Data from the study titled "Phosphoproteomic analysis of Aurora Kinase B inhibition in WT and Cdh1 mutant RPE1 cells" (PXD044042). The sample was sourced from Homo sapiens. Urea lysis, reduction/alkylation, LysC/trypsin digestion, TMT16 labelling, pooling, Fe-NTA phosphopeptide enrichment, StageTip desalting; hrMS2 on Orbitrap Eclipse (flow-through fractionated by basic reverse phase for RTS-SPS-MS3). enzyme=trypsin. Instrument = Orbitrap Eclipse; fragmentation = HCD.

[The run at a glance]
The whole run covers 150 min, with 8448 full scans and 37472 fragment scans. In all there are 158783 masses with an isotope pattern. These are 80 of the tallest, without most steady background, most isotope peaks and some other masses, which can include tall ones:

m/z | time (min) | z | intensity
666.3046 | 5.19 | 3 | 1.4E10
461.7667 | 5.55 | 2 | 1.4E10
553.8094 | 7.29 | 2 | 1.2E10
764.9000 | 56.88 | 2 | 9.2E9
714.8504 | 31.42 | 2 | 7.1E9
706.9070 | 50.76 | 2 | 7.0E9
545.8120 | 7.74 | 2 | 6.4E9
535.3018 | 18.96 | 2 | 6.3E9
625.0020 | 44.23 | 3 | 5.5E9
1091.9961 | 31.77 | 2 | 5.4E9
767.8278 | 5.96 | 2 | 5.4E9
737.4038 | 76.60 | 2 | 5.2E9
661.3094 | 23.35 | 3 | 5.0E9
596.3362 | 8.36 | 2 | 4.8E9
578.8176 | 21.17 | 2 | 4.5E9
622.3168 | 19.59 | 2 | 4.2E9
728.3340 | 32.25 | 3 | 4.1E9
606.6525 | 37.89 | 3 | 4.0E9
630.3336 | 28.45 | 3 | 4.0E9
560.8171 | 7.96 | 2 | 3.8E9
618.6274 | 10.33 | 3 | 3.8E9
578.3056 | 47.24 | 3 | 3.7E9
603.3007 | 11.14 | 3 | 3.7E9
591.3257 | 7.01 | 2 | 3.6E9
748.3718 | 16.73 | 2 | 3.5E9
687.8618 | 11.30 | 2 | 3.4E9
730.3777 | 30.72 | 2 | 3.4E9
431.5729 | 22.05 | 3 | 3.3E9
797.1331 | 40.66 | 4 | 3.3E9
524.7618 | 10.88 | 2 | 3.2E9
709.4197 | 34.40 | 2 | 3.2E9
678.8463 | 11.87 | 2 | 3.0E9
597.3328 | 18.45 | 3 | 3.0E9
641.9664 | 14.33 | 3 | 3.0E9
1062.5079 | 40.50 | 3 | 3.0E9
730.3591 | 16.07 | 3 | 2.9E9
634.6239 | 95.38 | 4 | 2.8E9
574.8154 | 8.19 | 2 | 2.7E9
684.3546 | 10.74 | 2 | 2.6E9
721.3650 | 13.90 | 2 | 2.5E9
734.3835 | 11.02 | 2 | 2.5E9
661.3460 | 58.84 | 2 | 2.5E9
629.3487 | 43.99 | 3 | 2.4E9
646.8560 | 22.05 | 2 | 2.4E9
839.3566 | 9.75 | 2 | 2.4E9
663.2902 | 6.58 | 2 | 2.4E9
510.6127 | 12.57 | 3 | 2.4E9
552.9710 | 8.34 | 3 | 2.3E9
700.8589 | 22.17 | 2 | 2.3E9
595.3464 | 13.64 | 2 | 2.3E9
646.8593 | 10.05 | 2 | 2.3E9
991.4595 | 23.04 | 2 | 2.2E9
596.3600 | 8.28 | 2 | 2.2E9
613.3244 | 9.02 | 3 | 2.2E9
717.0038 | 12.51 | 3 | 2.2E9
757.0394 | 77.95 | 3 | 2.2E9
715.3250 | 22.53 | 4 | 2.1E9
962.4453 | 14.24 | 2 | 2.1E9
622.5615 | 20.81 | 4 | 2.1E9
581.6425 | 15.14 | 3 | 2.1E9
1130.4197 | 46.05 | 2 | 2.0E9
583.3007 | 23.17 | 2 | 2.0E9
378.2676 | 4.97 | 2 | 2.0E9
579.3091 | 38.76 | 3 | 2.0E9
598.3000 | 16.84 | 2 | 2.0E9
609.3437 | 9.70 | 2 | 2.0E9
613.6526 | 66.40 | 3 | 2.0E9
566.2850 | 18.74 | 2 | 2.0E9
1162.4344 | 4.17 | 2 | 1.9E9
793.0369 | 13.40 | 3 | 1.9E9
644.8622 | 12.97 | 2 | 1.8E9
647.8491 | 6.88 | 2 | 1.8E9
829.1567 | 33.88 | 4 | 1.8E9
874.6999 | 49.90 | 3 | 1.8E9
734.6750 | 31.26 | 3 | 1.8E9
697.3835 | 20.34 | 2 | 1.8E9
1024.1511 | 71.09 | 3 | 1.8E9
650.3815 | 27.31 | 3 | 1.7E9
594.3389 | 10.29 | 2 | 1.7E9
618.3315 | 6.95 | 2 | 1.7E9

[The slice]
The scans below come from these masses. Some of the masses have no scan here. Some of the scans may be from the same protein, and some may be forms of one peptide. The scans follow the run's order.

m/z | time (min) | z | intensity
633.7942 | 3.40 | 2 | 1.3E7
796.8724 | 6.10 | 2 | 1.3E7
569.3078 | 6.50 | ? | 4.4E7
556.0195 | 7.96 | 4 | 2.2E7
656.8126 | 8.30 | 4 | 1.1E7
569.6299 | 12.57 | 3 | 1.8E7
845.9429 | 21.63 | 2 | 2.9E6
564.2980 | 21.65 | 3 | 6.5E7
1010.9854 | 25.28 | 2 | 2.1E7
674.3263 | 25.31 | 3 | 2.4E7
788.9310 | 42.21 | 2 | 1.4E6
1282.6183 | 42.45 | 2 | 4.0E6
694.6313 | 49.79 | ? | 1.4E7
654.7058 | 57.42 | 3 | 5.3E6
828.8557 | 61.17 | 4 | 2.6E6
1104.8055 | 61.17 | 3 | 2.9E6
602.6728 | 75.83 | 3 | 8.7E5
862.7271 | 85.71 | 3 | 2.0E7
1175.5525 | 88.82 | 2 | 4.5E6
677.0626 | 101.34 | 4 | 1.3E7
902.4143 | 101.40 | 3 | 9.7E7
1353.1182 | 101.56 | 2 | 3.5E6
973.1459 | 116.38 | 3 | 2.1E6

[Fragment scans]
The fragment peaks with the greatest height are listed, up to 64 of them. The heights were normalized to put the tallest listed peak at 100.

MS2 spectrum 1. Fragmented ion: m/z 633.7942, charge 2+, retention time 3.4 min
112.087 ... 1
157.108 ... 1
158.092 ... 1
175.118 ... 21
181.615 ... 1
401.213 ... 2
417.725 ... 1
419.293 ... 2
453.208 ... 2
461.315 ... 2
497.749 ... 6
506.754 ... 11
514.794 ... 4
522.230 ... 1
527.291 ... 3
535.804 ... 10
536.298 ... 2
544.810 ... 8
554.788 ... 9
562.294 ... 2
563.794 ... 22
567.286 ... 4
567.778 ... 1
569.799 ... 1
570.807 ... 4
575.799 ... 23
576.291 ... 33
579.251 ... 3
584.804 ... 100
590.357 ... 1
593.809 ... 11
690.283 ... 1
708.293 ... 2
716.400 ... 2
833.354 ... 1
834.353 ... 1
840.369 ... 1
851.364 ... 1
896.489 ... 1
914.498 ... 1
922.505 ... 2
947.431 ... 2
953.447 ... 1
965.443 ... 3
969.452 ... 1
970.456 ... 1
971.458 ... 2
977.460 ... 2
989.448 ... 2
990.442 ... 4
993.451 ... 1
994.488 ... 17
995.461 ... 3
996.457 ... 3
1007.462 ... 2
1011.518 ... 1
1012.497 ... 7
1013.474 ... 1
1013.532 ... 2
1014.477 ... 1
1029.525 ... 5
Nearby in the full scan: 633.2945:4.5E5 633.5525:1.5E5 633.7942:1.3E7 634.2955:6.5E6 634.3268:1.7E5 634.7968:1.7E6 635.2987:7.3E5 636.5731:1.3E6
Annotated peaks: [(112.087, "immonium R-NH3"), (157.108, "y1-H2O+"), (158.092, "y1-NH3+"), (175.118, "y1+"), (453.208, "y3+"), (461.315, "b1+"), (497.749, "b6-H3PO4++"), (522.230, "y4-H3PO4+"), (579.251, "y5-H3PO4+"), (584.804, "prec-H3PO4++"), (590.357, "b2+"), (708.293, "y6-H3PO4+"), (716.400, "b4-H3PO4+"), (994.488, "b6-H3PO4+")]
Candidates, best first: {"(tmtpro)-REGS(ph)YDR": "secure"}
From: Nuclear receptor coactivator 5 (NCOA5, Q9HCD5)

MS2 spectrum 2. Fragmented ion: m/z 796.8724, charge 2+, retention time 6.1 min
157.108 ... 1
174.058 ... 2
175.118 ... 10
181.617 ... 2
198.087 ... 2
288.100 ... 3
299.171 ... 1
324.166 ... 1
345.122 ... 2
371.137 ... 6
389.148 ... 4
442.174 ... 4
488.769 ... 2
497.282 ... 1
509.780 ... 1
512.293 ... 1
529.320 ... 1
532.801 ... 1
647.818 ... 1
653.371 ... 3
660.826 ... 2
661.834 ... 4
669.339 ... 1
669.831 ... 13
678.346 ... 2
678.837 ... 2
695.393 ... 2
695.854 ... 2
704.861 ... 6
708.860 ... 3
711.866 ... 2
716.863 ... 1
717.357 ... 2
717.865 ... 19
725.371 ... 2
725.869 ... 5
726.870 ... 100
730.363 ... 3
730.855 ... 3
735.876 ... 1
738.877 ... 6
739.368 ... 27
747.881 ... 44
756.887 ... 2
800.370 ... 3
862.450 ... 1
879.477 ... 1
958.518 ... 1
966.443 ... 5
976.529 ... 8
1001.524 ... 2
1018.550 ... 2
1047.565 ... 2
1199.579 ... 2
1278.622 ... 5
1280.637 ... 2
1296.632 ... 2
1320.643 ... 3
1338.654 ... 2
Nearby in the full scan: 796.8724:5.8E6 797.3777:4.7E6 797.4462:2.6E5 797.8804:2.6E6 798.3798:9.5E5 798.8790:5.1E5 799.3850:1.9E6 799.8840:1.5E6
Annotated peaks: [(157.108, "y1-H2O+"), (174.058, "b1+"), (175.118, "y1+"), (288.100, "b2+"), (371.137, "b3-H2O+"), (389.148, "b3+"), (442.174, "b4-H2O+"), (512.293, "y4-NH3+"), (529.320, "y4+"), (660.826, "b12-H3PO4++"), (695.393, "y6-H3PO4+"), (747.881, "prec-H3PO4++"), (800.370, "b7+"), (966.443, "b9-H3PO4+"), (1320.643, "b12-H3PO4+")]
Candidates, best first: {"(ac)-MNTAPSRPS(ph)PTRR": "secure"}
From: Nuclear receptor coactivator 5 (NCOA5, Q9HCD5)

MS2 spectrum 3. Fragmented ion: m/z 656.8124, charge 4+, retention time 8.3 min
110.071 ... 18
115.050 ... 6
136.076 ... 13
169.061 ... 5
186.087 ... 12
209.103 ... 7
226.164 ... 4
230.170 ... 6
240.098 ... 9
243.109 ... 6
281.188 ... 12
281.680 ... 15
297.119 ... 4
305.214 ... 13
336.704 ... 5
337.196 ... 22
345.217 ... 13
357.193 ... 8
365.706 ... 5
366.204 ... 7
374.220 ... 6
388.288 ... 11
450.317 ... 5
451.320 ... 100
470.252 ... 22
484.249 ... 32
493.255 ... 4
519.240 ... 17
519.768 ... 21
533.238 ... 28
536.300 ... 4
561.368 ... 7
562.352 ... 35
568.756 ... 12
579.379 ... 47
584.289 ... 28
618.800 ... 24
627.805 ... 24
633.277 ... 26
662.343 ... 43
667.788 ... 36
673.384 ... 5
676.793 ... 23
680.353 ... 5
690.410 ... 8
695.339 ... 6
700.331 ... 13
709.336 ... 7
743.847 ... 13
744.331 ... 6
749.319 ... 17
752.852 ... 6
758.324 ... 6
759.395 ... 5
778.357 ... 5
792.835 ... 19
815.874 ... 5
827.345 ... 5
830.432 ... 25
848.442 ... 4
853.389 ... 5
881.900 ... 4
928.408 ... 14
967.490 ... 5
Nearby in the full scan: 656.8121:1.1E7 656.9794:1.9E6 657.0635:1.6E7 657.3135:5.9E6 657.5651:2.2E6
Annotated peaks: [(110.071, "immonium H"), (115.050, "internal GG"), (136.076, "immonium Y"), (186.087, "internal GQ"), (209.103, "internal AH"), (226.164, "y1++"), (243.109, "internal GGQ"), (281.680, "y2-NH3++"), (305.214, "tag ion"), (374.220, "y4-NH3++"), (451.320, "y1+"), (484.249, "b8-H3PO4++"), (519.768, "b9-H3PO4++"), (533.238, "b8++"), (536.300, "b3+"), (561.368, "y2-H2O+"), (562.352, "y2-NH3+"), (568.756, "b9++"), (579.379, "y2+"), (584.289, "b10-H3PO4++"), (627.805, "b11-H3PO4++"), (633.277, "b10++"), (662.343, "b5-H3PO4+"), (667.788, "b11-H2O++"), (676.793, "b11++"), (690.410, "y3-NH3+"), (709.336, "b12-H3PO4++"), (749.319, "b12-H2O++"), (752.852, "b13-H3PO4++"), (758.324, "b12++"), (759.395, "b6-H3PO4+"), (792.835, "b13-H2O++"), (830.432, "b7-H3PO4+"), (853.389, "b16-H3PO4++"), (881.900, "b17-H3PO4++"), (928.408, "b7+"), (967.490, "b8-H3PO4+")]
Candidates, best first: {"(tmtpro)-GSSGS(ph)PAHAESYSSGGGGQQK(tmtpro)": "secure"}
From: Fos-related antigen 2 (FOSL2, P15408)

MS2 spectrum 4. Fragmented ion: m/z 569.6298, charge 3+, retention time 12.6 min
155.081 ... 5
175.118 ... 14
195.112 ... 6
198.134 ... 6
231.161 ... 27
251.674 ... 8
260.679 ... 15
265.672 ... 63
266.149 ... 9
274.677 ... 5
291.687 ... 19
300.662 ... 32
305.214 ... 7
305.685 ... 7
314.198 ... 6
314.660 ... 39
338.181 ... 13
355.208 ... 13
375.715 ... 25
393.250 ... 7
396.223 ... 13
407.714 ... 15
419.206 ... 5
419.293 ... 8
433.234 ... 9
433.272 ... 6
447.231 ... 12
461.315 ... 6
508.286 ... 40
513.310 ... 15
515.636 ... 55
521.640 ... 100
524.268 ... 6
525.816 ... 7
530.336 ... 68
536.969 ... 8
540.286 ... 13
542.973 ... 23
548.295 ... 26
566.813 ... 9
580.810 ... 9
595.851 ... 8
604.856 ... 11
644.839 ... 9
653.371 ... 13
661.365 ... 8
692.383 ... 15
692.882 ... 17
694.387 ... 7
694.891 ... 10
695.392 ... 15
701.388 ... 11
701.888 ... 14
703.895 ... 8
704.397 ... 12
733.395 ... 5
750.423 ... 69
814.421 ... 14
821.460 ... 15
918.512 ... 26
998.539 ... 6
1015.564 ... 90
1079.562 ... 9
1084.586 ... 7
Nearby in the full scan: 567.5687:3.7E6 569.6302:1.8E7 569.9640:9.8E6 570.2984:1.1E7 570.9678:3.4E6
Annotated peaks: [(175.118, "y1+"), (231.161, "b1++"), (265.672, "b2-H3PO4++"), (266.149, "internal PPA"), (305.214, "tag ion"), (314.198, "b3-H3PO4++"), (314.660, "b2++"), (355.208, "y3-CH4SO+"), (375.715, "y7-CH4SO++"), (396.223, "internal PGLQ"), (407.714, "y7++"), (419.206, "y3+"), (447.231, "b5++"), (461.315, "b1+"), (508.286, "y10-CH4SO++"), (524.268, "b7++"), (530.336, "b2-H3PO4+"), (536.969, "prec-H3PO4+++"), (540.286, "y10++"), (548.295, "prec-CH4SO+++"), (580.810, "b8++"), (595.851, "b9-H3PO4++"), (644.839, "b9++"), (653.371, "y6-CH4SO+"), (750.423, "y7-CH4SO+"), (814.421, "y7+"), (821.460, "y8-CH4SO+"), (918.512, "y9-CH4SO+"), (1015.564, "y10-CH4SO+"), (1079.562, "y10+")]
Candidates, best first: {"(tmtpro)-RS(ph)PPAPGLQPM(ox)R": "secure"}
From: Fos-related antigen 2 (FOSL2, P15408)

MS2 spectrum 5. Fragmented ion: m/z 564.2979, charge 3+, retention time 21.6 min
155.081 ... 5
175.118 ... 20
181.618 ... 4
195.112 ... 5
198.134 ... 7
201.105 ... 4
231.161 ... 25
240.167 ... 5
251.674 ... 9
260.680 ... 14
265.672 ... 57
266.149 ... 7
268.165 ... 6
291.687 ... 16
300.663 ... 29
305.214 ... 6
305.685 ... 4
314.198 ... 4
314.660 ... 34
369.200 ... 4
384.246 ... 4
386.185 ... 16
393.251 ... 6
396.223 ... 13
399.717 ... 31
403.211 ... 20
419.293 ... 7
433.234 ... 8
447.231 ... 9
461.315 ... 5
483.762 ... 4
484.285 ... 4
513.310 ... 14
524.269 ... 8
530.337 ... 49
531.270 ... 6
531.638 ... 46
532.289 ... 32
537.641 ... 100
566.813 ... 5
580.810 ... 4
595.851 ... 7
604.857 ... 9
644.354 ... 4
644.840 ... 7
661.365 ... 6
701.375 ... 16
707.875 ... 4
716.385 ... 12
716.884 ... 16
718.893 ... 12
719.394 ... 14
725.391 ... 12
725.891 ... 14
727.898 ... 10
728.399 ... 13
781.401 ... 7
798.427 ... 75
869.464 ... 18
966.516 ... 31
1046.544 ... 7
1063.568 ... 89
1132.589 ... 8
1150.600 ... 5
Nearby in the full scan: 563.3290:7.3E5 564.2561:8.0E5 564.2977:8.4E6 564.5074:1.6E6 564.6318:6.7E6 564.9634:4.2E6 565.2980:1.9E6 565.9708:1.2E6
Compared with scan 4, the neutral mass is about 16.00 Da lighter. Recurring here: scan 4's b1+, b1++, b2++, b5++, b7++, b8++, b9++ and y1+. Shifted by that mass, divided by the ion's charge: scan 4's y3+ to 403.211, y7+ to 798.427, y7++ to 399.717, y10+ to 1063.568, y10++ to 532.289.
Annotated peaks: [(155.081, "internal PG"), (175.118, "y1+"), (195.112, "internal PP"), (231.161, "b1++"), (265.672, "b2-H3PO4++"), (266.149, "internal PPA"), (268.165, "internal PGL"), (305.214, "tag ion"), (314.198, "b3-H3PO4++"), (314.660, "b2++"), (386.185, "y3-NH3+"), (396.223, "internal PGLQ"), (399.717, "y7++"), (403.211, "y3+"), (447.231, "b5++"), (461.315, "b1+"), (483.762, "y9++"), (524.269, "b7++"), (530.337, "b2-H3PO4+"), (531.270, "y4+"), (531.638, "prec-H3PO4+++"), (532.289, "y10++"), (580.810, "b8++"), (595.851, "b9-H3PO4++"), (644.354, "y5+"), (644.840, "b9++"), (701.375, "y6+"), (781.401, "y7-NH3+"), (798.427, "y7+"), (869.464, "y8+"), (966.516, "y9+"), (1046.544, "y10-NH3+"), (1063.568, "y10+"), (1132.589, "y11-H3PO4+")]
Candidates, best first: {"(tmtpro)-RS(ph)PPAPGLQPMR": "secure"}
From: Fos-related antigen 2 (FOSL2, P15408)

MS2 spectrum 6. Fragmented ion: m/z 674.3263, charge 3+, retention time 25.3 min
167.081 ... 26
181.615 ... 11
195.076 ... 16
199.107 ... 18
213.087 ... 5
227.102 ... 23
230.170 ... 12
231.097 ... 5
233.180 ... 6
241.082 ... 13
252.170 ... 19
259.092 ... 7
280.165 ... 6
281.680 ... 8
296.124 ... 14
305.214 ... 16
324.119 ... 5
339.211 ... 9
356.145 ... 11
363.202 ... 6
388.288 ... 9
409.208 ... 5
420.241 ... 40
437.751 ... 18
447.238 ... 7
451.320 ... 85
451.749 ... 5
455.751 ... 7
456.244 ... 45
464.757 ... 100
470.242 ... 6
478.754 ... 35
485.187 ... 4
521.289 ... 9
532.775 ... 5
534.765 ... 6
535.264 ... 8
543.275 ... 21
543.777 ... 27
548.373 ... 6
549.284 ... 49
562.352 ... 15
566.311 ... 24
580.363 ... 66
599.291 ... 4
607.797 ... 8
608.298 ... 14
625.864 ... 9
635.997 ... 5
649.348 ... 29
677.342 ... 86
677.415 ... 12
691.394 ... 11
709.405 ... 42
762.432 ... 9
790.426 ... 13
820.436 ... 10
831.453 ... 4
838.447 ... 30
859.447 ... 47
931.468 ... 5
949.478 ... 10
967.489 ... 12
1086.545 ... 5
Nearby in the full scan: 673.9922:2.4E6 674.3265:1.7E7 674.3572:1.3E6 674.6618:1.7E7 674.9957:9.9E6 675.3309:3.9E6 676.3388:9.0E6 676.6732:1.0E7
Annotated peaks: [(199.107, "internal PE-CO"), (227.102, "internal PE"), (231.097, "internal EE-CO"), (241.082, "internal EE-H2O"), (259.092, "internal EE"), (281.680, "y2-H2O++"), (305.214, "tag ion"), (356.145, "internal PEE"), (420.241, "b1+"), (451.320, "y1+"), (485.187, "internal PEEE"), (521.289, "a2+"), (532.775, "y6++"), (549.284, "b2+"), (562.352, "y2-H2O+"), (580.363, "y2+"), (649.348, "a3+"), (677.342, "b3+"), (691.394, "y3-H2O+"), (709.405, "y3+"), (762.432, "a4+"), (790.426, "b4+"), (820.436, "y4-H2O+"), (838.447, "y4+"), (859.447, "b5-H3PO4+"), (949.478, "y5-H2O+"), (967.489, "y5+")]
Candidates, best first: {"(tmtpro)-DEQLS(ph)PEEEEK(tmtpro)": "secure"}
From: Fos-related antigen 2 (FOSL2, P15408)

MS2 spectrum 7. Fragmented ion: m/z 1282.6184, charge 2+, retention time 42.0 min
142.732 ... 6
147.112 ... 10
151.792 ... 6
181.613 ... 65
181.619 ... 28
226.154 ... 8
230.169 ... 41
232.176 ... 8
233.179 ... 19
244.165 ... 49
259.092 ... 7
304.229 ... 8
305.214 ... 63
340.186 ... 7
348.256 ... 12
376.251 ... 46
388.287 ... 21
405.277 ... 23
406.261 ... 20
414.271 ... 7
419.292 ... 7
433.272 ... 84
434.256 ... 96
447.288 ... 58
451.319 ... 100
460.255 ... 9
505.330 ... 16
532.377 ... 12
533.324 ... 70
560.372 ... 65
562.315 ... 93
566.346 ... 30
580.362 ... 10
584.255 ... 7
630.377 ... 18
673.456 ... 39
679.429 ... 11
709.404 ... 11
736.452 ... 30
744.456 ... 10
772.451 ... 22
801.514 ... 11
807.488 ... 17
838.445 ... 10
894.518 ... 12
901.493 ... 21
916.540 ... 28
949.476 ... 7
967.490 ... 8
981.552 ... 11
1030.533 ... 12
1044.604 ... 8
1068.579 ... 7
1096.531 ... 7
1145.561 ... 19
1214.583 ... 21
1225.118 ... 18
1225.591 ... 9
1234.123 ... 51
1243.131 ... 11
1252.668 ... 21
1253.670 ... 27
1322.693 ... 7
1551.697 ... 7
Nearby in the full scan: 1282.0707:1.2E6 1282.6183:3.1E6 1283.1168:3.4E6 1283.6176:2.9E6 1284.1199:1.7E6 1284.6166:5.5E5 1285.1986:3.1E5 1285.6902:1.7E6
Annotated peaks: [(305.214, "tag ion"), (340.186, "internal EPL"), (405.277, "a1+"), (433.272, "b1+"), (451.319, "y1+"), (562.315, "b2+"), (566.346, "y2+"), (584.255, "internal PLEED"), (679.429, "y3+"), (736.452, "y4+"), (744.456, "a4+"), (772.451, "b4+"), (807.488, "y5+"), (894.518, "y6+"), (901.493, "b5+"), (981.552, "y7+"), (1030.533, "b6+"), (1068.579, "y8+"), (1145.561, "b7+"), (1214.583, "b8-H3PO4+"), (1252.668, "y10+"), (1253.670, "y10+ isotope")]
Candidates, best first: {"(tmtpro)-QEPLEEDS(ph)PSSSSAGLDK(tmtpro)": "secure"}
From: Fos-related antigen 2 (FOSL2, P15408)

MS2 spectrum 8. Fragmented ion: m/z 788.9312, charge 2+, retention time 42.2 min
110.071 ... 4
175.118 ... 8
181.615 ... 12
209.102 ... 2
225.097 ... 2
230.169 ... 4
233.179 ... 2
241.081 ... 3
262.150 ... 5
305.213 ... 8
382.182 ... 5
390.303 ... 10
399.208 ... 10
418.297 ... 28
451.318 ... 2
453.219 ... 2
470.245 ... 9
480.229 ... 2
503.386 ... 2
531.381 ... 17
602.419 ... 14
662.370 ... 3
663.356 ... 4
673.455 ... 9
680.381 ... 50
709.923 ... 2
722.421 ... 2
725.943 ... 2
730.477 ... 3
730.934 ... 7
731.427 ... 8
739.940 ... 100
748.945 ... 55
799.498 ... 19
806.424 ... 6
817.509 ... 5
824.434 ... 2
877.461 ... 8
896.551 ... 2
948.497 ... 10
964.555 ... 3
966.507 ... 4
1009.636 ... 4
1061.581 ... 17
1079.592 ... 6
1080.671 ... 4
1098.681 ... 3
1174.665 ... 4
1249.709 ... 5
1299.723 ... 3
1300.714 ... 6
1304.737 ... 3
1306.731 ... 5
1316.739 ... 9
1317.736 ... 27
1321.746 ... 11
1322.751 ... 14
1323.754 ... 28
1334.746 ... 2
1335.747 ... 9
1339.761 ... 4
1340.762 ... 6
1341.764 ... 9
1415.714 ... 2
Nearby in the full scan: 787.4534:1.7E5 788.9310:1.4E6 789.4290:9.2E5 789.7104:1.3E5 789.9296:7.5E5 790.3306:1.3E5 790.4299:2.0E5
Annotated peaks: [(110.071, "immonium H"), (175.118, "y1+"), (209.102, "internal AH"), (225.097, "internal HS"), (262.150, "y2+"), (305.213, "tag ion"), (382.182, "y3-NH3+"), (390.303, "a1+"), (399.208, "y3+"), (418.297, "b1+"), (453.219, "y4-NH3+"), (470.245, "y4+"), (503.386, "a2+"), (531.381, "b2+"), (602.419, "b3+"), (662.370, "y6-H2O+"), (663.356, "y6-NH3+"), (673.455, "b4+"), (680.381, "y6+"), (730.477, "b5+"), (739.940, "prec-H3PO4++"), (799.498, "b6-H3PO4+"), (806.424, "y8-H3PO4+"), (877.461, "y9-H3PO4+"), (896.551, "b7-H3PO4+"), (948.497, "y10-H3PO4+"), (1009.636, "b8-H3PO4+"), (1061.581, "y11-H3PO4+"), (1080.671, "b9-H3PO4+")]
Candidates, best first: {"(tmtpro)-LLAAGS(ph)PLAHSR": "secure"}
From: Palmitoyltransferase ZDHHC14 (ZDHHC14, Q8IZN3)

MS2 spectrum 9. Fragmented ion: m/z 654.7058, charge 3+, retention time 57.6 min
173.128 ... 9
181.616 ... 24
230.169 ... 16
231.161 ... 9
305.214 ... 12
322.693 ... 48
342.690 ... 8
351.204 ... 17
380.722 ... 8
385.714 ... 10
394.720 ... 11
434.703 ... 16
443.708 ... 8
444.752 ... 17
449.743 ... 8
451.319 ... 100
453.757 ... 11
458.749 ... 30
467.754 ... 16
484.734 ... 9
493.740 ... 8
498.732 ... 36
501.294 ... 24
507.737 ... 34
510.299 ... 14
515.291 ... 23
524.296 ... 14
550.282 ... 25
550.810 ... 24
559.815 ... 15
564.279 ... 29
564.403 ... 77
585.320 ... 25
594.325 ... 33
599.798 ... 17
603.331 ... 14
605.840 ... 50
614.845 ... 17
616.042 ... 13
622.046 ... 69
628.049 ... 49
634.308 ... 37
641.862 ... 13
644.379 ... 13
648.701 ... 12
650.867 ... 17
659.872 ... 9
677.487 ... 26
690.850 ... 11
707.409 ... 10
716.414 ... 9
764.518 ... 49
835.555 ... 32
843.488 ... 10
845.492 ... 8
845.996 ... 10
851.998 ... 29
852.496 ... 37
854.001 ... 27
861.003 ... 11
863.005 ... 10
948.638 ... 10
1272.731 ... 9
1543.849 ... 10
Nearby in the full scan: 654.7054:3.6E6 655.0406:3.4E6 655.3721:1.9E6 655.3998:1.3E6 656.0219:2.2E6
Annotated peaks: [(231.161, "b1++"), (305.214, "tag ion"), (322.693, "b3-H3PO4++"), (351.204, "b4-H3PO4++"), (394.720, "b5-H3PO4++"), (434.703, "b5-H2O++"), (443.708, "b5++"), (451.319, "y1+"), (458.749, "b6-H3PO4++"), (498.732, "b6-H2O++"), (507.737, "b6++"), (515.291, "b7-H3PO4++"), (550.810, "b8-H3PO4++"), (564.279, "b7++"), (564.403, "y2+"), (594.325, "b9-H3PO4++"), (599.798, "b8++"), (622.046, "prec-H3PO4+++"), (634.308, "b9-H2O++"), (644.379, "b3-H3PO4+"), (648.701, "prec-H2O+++"), (650.867, "b10-H3PO4++"), (677.487, "y3+"), (690.850, "b10-H2O++"), (707.409, "b11-H3PO4++"), (764.518, "y4+"), (835.555, "y5+"), (948.638, "y6+")]
Candidates, best first: {"(tmtpro)-RNS(ph)GSQLASLLK(tmtpro)": "secure"}
From: NAD(+) hydrolase SARM1 (SARM1, Q6SZW1)

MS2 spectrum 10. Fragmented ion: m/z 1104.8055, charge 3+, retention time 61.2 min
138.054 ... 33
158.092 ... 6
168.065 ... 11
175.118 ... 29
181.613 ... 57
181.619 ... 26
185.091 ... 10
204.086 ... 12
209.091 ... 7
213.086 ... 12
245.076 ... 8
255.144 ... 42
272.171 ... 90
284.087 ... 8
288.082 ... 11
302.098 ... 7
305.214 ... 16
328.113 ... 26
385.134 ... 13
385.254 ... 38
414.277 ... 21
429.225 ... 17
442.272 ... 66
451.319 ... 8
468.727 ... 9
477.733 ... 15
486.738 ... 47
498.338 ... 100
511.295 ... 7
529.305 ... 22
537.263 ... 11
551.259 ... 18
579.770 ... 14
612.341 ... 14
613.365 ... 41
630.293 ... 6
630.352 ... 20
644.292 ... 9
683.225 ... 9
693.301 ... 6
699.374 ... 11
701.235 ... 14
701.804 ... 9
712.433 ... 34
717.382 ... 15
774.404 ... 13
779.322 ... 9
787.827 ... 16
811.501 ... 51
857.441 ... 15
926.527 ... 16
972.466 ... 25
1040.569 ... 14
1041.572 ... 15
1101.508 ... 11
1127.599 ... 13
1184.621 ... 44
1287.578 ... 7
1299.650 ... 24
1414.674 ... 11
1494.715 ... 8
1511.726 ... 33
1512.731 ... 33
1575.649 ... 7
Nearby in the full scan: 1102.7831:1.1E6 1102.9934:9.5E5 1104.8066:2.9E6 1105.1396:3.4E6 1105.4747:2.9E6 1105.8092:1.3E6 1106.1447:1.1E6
Annotated peaks: [(158.092, "y1-NH3+"), (175.118, "y1+"), (185.091, "internal PD-CO"), (213.086, "internal PD"), (245.076, "internal DE"), (255.144, "y2-NH3+"), (272.171, "y2+"), (284.087, "internal DEG-H2O"), (288.082, "internal DGD"), (302.098, "internal DEG"), (305.214, "tag ion"), (328.113, "internal PDD"), (385.134, "internal PDDG"), (385.254, "y3+"), (414.277, "a1+"), (429.225, "b6-H3PO4++"), (442.272, "b1+"), (486.738, "b7-H3PO4++"), (498.338, "y4+"), (511.295, "b2-H2O+"), (529.305, "b2+"), (551.259, "b8-H3PO4++"), (579.770, "b9-H3PO4++"), (612.341, "b3-H2O+"), (613.365, "y5+"), (630.352, "b3+"), (644.292, "b10-H3PO4++"), (699.374, "b4-H2O+"), (701.804, "b11-H3PO4++"), (712.433, "y6+"), (717.382, "b4+"), (774.404, "b5+"), (787.827, "b13-H3PO4++"), (811.501, "y7+"), (857.441, "b6-H3PO4+"), (926.527, "y8+"), (972.466, "b7-H3PO4+"), (1040.569, "y9+"), (1041.572, "y9+ isotope"), (1101.508, "b8-H3PO4+"), (1127.599, "y10+"), (1184.621, "y11+"), (1287.578, "b10-H3PO4+"), (1299.650, "y12+"), (1414.674, "y13+"), (1494.715, "y14-NH3+"), (1511.726, "y14+"), (1512.731, "y14+ isotope")]
Candidates, best first: {"(tmtpro)-HSTSGT(ph)DEGEDGDEPDDGSNDVVDLLPR": "secure"}
From: Cytoskeleton-associated protein 5 (CKAP5, Q14008)

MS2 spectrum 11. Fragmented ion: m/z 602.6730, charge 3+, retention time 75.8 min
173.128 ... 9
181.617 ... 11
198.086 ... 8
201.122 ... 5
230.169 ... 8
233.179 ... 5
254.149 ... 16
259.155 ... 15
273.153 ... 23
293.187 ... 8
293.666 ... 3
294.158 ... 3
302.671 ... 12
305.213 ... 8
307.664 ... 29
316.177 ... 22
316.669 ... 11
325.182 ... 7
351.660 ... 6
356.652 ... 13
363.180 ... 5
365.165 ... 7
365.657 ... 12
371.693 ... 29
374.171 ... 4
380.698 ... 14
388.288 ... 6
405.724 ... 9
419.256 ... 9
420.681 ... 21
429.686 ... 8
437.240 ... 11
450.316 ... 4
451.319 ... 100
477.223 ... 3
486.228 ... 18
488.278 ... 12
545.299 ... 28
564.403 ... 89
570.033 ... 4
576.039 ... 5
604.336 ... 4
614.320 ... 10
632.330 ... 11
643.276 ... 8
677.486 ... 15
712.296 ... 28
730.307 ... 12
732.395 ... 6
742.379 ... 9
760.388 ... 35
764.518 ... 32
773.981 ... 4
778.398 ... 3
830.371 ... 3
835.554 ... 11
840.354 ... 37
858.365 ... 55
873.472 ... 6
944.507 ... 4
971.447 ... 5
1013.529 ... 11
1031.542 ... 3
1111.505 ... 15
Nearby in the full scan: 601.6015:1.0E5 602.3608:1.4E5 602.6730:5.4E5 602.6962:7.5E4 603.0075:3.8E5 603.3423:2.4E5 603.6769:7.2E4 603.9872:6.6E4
Relative to scan 9, this peptide measures about 156.10 Da lighter. Recurring here: that scan's y1+, y2+, y3+, y4+ and y5+.
Annotated peaks: [(173.128, "internal SL-CO"), (201.122, "internal SL"), (305.213, "tag ion"), (419.256, "b1+"), (451.319, "y1+"), (488.278, "b2-H3PO4+"), (545.299, "b3-H3PO4+"), (564.403, "y2+"), (632.330, "b4-H3PO4+"), (643.276, "b3+"), (677.486, "y3+"), (712.296, "b4-H2O+"), (730.307, "b4+"), (760.388, "b5-H3PO4+"), (764.518, "y4+"), (830.371, "a5+"), (835.554, "y5+"), (840.354, "b5-H2O+"), (858.365, "b5+"), (873.472, "b6-H3PO4+"), (944.507, "b7-H3PO4+"), (971.447, "b6+"), (1031.542, "b8-H3PO4+"), (1111.505, "b8-H2O+")]
Candidates, best first: {"(tmtpro)-NS(ph)GSQLASLLK(tmtpro)": "secure"}
From: NAD(+) hydrolase SARM1 (SARM1, Q6SZW1)

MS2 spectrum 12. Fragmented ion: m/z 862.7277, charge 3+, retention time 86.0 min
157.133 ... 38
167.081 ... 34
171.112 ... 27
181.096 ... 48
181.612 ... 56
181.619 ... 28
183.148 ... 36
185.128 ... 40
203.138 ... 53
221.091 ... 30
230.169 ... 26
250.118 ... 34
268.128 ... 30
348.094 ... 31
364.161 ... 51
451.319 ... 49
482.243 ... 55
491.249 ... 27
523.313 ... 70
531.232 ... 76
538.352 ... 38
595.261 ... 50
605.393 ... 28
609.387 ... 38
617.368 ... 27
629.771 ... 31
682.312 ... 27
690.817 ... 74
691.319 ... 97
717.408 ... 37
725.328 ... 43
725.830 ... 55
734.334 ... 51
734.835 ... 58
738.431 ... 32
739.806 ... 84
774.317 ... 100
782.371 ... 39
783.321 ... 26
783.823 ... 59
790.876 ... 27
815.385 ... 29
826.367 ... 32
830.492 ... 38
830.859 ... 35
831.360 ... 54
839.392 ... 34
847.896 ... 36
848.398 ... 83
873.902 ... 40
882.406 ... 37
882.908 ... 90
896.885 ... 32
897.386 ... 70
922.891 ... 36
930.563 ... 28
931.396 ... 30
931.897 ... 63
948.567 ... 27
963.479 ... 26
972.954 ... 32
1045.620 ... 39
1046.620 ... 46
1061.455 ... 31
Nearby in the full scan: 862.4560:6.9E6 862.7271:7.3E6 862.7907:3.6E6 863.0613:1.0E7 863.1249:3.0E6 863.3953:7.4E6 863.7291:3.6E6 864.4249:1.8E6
Annotated peaks: [(185.128, "y2-H2O+"), (203.138, "y2+"), (482.243, "b7-H3PO4++"), (531.232, "b7++"), (595.261, "b8++"), (617.368, "b3-H2O+"), (629.771, "b9-H2O++"), (690.817, "b11-H3PO4++"), (691.319, "b11-H3PO4++ isotope"), (734.334, "b12-H3PO4++"), (734.835, "b12-H3PO4++ isotope"), (739.806, "b11++"), (774.317, "b12-H2O++"), (783.321, "b12++"), (790.876, "b13-H3PO4++"), (830.859, "b13-H2O++"), (831.360, "b13-H2O++ isotope"), (847.896, "b14-H3PO4++"), (896.885, "b14++"), (931.396, "b15-H3PO4++"), (931.897, "b15-H3PO4++ isotope"), (963.479, "b7-H3PO4+"), (1061.455, "b7+")]
Candidates, best first: {"(tmtpro)-RSSSS(ph)GDQSSDSLNS(ph)PTLLAL": "uncertain", "(tmtpro)-RSSS(ph)SGDQSSDSLNS(ph)PTLLAL": "outside chance", "(tmtpro)-RSS(ph)SSGDQSSDSLNS(ph)PTLLAL": "outside chance", "(tmtpro)-RS(ph)SSSGDQSSDSLNS(ph)PTLLAL": "outside chance"}
Localization is not certain.
From: Fos-related antigen 2 (FOSL2, P15408)

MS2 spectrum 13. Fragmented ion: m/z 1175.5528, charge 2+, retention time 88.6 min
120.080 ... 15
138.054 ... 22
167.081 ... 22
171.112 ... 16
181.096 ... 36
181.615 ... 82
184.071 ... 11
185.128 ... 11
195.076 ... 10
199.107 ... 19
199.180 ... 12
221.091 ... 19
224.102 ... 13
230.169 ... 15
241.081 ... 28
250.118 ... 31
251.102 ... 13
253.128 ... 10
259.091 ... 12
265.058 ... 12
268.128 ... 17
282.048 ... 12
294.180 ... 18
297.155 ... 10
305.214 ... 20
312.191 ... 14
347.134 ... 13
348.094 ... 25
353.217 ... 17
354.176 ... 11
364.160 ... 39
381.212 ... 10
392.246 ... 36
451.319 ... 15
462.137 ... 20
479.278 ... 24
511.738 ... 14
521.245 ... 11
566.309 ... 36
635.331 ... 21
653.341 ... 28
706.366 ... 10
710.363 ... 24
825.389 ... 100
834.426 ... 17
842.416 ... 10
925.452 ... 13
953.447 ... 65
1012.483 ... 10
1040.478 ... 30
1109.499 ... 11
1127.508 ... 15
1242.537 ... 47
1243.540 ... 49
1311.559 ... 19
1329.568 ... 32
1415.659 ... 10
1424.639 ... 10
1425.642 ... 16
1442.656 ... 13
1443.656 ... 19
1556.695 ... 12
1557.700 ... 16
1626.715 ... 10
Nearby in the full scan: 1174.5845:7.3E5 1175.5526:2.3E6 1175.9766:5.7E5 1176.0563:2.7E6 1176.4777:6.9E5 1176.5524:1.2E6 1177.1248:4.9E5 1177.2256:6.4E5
Annotated peaks: [(185.128, "y2-H2O+"), (294.180, "internal PTL-H2O"), (305.214, "tag ion"), (312.191, "internal PTL"), (392.246, "b1+"), (479.278, "b2+"), (566.309, "b3+"), (635.331, "b4-H2O+"), (653.341, "b4+"), (710.363, "b5+"), (825.389, "b6+"), (925.452, "a7+"), (953.447, "b7+"), (1012.483, "a8+"), (1040.478, "b8+"), (1109.499, "b9-H2O+"), (1127.508, "b9+"), (1242.537, "b10+"), (1243.540, "b10+ isotope"), (1311.559, "b11-H2O+"), (1329.568, "b11+"), (1424.639, "b12-H2O+"), (1425.642, "b12-H2O+ isotope"), (1442.656, "b12+"), (1443.656, "b12+ isotope"), (1556.695, "b13+"), (1557.700, "b13+ isotope")]
Candidates, best first: {"(tmtpro)-SSSSGDQSSDSLNS(ph)PTLLAL": "probable", "(tmtpro)-SSSSGDQSSDSLNSPT(ph)LLAL": "outside chance"}
Localization is not certain.
From: Fos-related antigen 2 (FOSL2, P15408)

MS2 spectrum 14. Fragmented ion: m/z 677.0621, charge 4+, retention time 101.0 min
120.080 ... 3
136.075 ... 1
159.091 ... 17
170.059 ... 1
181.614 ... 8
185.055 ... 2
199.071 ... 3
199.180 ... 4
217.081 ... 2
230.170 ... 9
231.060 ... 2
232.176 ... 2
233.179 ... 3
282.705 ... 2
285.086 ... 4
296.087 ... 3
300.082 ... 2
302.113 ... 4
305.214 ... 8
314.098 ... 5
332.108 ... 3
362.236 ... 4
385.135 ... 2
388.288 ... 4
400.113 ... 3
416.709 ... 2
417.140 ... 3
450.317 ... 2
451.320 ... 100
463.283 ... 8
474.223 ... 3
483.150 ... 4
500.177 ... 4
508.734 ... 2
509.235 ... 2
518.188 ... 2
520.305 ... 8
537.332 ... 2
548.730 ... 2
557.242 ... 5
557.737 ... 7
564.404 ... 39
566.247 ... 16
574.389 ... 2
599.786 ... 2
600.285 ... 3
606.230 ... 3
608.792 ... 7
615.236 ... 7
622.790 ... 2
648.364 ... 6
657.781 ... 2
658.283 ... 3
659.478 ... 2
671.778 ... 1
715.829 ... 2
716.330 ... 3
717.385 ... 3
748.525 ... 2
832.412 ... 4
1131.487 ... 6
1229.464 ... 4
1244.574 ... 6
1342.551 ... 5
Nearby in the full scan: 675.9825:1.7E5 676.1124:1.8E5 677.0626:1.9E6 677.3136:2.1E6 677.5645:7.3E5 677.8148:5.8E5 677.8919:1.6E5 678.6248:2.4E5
Annotated peaks: [(159.091, "immonium W"), (199.071, "internal DT-H2O"), (217.081, "internal DT"), (231.060, "internal DD"), (282.705, "y2++"), (302.113, "internal WD"), (305.214, "tag ion"), (314.098, "internal DDT-H2O"), (332.108, "internal DDT"), (362.236, "b1+"), (417.140, "internal WDD"), (451.320, "y1+"), (463.283, "b2+"), (518.188, "internal WDDT"), (520.305, "b3+"), (564.404, "y2+"), (648.364, "b4+"), (659.478, "y3-H2O+"), (717.385, "b5-H3PO4+"), (748.525, "y4+"), (832.412, "b6-H3PO4+"), (1229.464, "b9-H3PO4+"), (1342.551, "b10-H3PO4+")]
Candidates, best first: {"(tmtpro)-GTGQS(ph)DDS(ph)DIWDDTALIK(tmtpro)": "secure"}
From: Survival motor neuron protein (SMN1, Q16637)

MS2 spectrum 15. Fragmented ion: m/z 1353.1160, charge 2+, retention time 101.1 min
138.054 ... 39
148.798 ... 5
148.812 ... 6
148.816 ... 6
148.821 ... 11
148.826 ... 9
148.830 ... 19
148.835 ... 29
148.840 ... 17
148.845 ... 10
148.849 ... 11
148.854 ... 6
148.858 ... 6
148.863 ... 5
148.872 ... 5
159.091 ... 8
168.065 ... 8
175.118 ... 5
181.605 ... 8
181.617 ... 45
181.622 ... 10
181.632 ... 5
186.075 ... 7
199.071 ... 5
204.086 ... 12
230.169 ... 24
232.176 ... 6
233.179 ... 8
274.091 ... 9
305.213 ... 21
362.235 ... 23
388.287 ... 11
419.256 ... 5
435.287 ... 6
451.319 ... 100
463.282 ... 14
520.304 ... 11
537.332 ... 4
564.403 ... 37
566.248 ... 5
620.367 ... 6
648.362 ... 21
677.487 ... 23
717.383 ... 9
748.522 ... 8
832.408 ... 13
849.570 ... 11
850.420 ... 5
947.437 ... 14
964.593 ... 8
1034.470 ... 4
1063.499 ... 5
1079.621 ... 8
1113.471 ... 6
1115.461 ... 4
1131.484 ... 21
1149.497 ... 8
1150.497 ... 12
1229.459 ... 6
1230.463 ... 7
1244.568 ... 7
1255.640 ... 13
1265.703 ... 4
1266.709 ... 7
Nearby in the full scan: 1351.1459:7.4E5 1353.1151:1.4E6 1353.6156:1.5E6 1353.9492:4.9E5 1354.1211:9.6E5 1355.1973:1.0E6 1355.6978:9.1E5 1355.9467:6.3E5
Same neutral mass as scan 14, in a different charge state and at about the same time. Shared peaks include scan 14's b1+, b2+, b3+, b4+, y1+, y2+ and y4+.
Annotated peaks: [(159.091, "immonium W"), (305.213, "tag ion"), (362.235, "b1+"), (435.287, "a2+"), (451.319, "y1+"), (463.282, "b2+"), (520.304, "b3+"), (564.403, "y2+"), (620.367, "a4+"), (648.362, "b4+"), (677.487, "y3+"), (717.383, "b5-H3PO4+"), (748.522, "y4+"), (832.408, "b6-H3PO4+"), (849.570, "y5+"), (947.437, "b7-H3PO4+"), (964.593, "y6+"), (1079.621, "y7+"), (1229.459, "b9-H3PO4+"), (1230.463, "b9-H3PO4+ isotope"), (1265.703, "y8+"), (1266.709, "y8+ isotope")]
Candidates, best first: {"(tmtpro)-GTGQS(ph)DDS(ph)DIWDDTALIK(tmtpro)": "secure"}
From: Survival motor neuron protein (SMN1, Q16637)

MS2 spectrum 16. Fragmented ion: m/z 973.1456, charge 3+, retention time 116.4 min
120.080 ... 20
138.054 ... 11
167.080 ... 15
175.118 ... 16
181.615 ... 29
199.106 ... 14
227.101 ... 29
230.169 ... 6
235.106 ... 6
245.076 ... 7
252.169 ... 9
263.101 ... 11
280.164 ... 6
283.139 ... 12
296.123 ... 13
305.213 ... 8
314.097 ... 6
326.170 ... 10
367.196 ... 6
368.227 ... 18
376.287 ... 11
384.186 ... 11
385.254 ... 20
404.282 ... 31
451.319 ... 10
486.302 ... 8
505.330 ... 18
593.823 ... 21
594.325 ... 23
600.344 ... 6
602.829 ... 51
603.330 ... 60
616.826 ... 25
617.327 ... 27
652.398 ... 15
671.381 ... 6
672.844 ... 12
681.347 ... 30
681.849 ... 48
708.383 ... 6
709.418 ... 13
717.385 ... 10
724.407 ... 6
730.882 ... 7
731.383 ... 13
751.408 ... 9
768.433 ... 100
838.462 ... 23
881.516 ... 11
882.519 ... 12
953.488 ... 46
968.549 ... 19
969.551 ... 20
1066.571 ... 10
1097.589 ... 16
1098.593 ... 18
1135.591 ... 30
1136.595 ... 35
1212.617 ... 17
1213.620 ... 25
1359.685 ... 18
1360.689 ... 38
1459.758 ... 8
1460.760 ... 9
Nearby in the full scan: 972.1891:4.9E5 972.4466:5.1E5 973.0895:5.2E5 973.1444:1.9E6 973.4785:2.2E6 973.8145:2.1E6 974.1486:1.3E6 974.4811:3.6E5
Annotated peaks: [(120.080, "immonium F"), (175.118, "y1+"), (199.106, "internal TP"), (227.101, "internal PE"), (235.106, "internal FD-CO"), (245.076, "internal ED"), (263.101, "internal FD"), (283.139, "internal PAN"), (305.213, "tag ion"), (326.170, "internal PEV"), (368.227, "y3-NH3+"), (376.287, "a1+"), (384.186, "internal PANT"), (385.254, "y3+"), (404.282, "b1+"), (486.302, "y4+"), (505.330, "b2+"), (594.325, "internal PANTPL"), (600.344, "y5+"), (652.398, "b3+"), (671.381, "y6+"), (709.418, "b4+"), (751.408, "y7-NH3+"), (768.433, "y7+"), (838.462, "b5+"), (881.516, "y8+"), (882.519, "y8+ isotope"), (953.488, "b6+"), (968.549, "y9+"), (969.551, "y9+ isotope"), (1066.571, "b7+"), (1097.589, "y10+"), (1098.593, "y10+ isotope"), (1135.591, "b8-H3PO4+"), (1136.595, "b8-H3PO4+ isotope"), (1212.617, "y11+"), (1213.620, "y11+ isotope"), (1359.685, "y12+"), (1460.760, "b11-H3PO4+")]
Candidates, best first: {"(tmtpro)-VTFGEDLS(ph)PEVFDESLPANTPLR": "secure"}
From: Cell division cycle-associated protein 2 (CDCA2, Q69YH5)

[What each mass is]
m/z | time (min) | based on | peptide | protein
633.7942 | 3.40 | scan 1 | (tmtpro)-REGS(ph)YDR | NCOA5
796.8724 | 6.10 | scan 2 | (ac)-MNTAPSRPS(ph)PTRR | NCOA5
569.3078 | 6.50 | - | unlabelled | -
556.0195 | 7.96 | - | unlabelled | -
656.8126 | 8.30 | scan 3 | (tmtpro)-GSSGS(ph)PAHAESYSSGGGGQQK(tmtpro) | FOSL2
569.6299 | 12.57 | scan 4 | (tmtpro)-RS(ph)PPAPGLQPM(ox)R | FOSL2
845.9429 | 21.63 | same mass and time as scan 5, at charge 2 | (tmtpro)-RS(ph)PPAPGLQPMR | FOSL2
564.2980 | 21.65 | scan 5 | (tmtpro)-RS(ph)PPAPGLQPMR | FOSL2
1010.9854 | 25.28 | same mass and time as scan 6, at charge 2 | (tmtpro)-DEQLS(ph)PEEEEK(tmtpro) | FOSL2
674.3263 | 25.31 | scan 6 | (tmtpro)-DEQLS(ph)PEEEEK(tmtpro) | FOSL2
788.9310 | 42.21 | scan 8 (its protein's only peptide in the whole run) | (tmtpro)-LLAAGS(ph)PLAHSR | ZDHHC14 (rests on one peptide)
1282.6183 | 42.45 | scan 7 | (tmtpro)-QEPLEEDS(ph)PSSSSAGLDK(tmtpro) | FOSL2
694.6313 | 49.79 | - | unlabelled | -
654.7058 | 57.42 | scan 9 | (tmtpro)-RNS(ph)GSQLASLLK(tmtpro) | SARM1
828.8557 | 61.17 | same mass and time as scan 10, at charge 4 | (tmtpro)-HSTSGT(ph)DEGEDGDEPDDGSNDVVDLLPR | CKAP5
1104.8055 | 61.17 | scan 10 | (tmtpro)-HSTSGT(ph)DEGEDGDEPDDGSNDVVDLLPR | CKAP5
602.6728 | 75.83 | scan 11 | (tmtpro)-NS(ph)GSQLASLLK(tmtpro) | SARM1
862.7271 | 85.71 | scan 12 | (tmtpro)-RSSSS(ph)GDQSSDSLNS(ph)PTLLAL (site uncertain) | FOSL2
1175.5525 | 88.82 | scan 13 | (tmtpro)-SSSSGDQSSDSLNS(ph)PTLLAL (site uncertain) | FOSL2
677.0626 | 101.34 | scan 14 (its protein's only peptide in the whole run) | (tmtpro)-GTGQS(ph)DDS(ph)DIWDDTALIK(tmtpro) | SMN1 (rests on one peptide)
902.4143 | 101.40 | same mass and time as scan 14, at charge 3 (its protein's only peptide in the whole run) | (tmtpro)-GTGQS(ph)DDS(ph)DIWDDTALIK(tmtpro) | SMN1 (rests on one peptide)
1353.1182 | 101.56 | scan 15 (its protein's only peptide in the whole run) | (tmtpro)-GTGQS(ph)DDS(ph)DIWDDTALIK(tmtpro) | SMN1 (rests on one peptide)
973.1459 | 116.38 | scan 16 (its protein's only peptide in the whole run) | (tmtpro)-VTFGEDLS(ph)PEVFDESLPANTPLR | CDCA2 (rests on one peptide)

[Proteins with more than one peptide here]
- Scans 1 and 2: 2 peptides of Nuclear receptor coactivator 5 (NCOA5, Q9HCD5). These scans cover residues 1-13 and 123-129 of its 579 residues.
- Scans 3, 4, 5, 6, 7, 12 and 13: 6 peptides of Fos-related antigen 2 (FOSL2, P15408). These scans cover residues 15-35, 116-126, 199-210, 223-240 and 306-326 of its 326 residues.
- Scans 9 and 11: 2 peptides of NAD(+) hydrolase SARM1 (SARM1, Q6SZW1). These scans cover residues 570-581 of its 724 residues.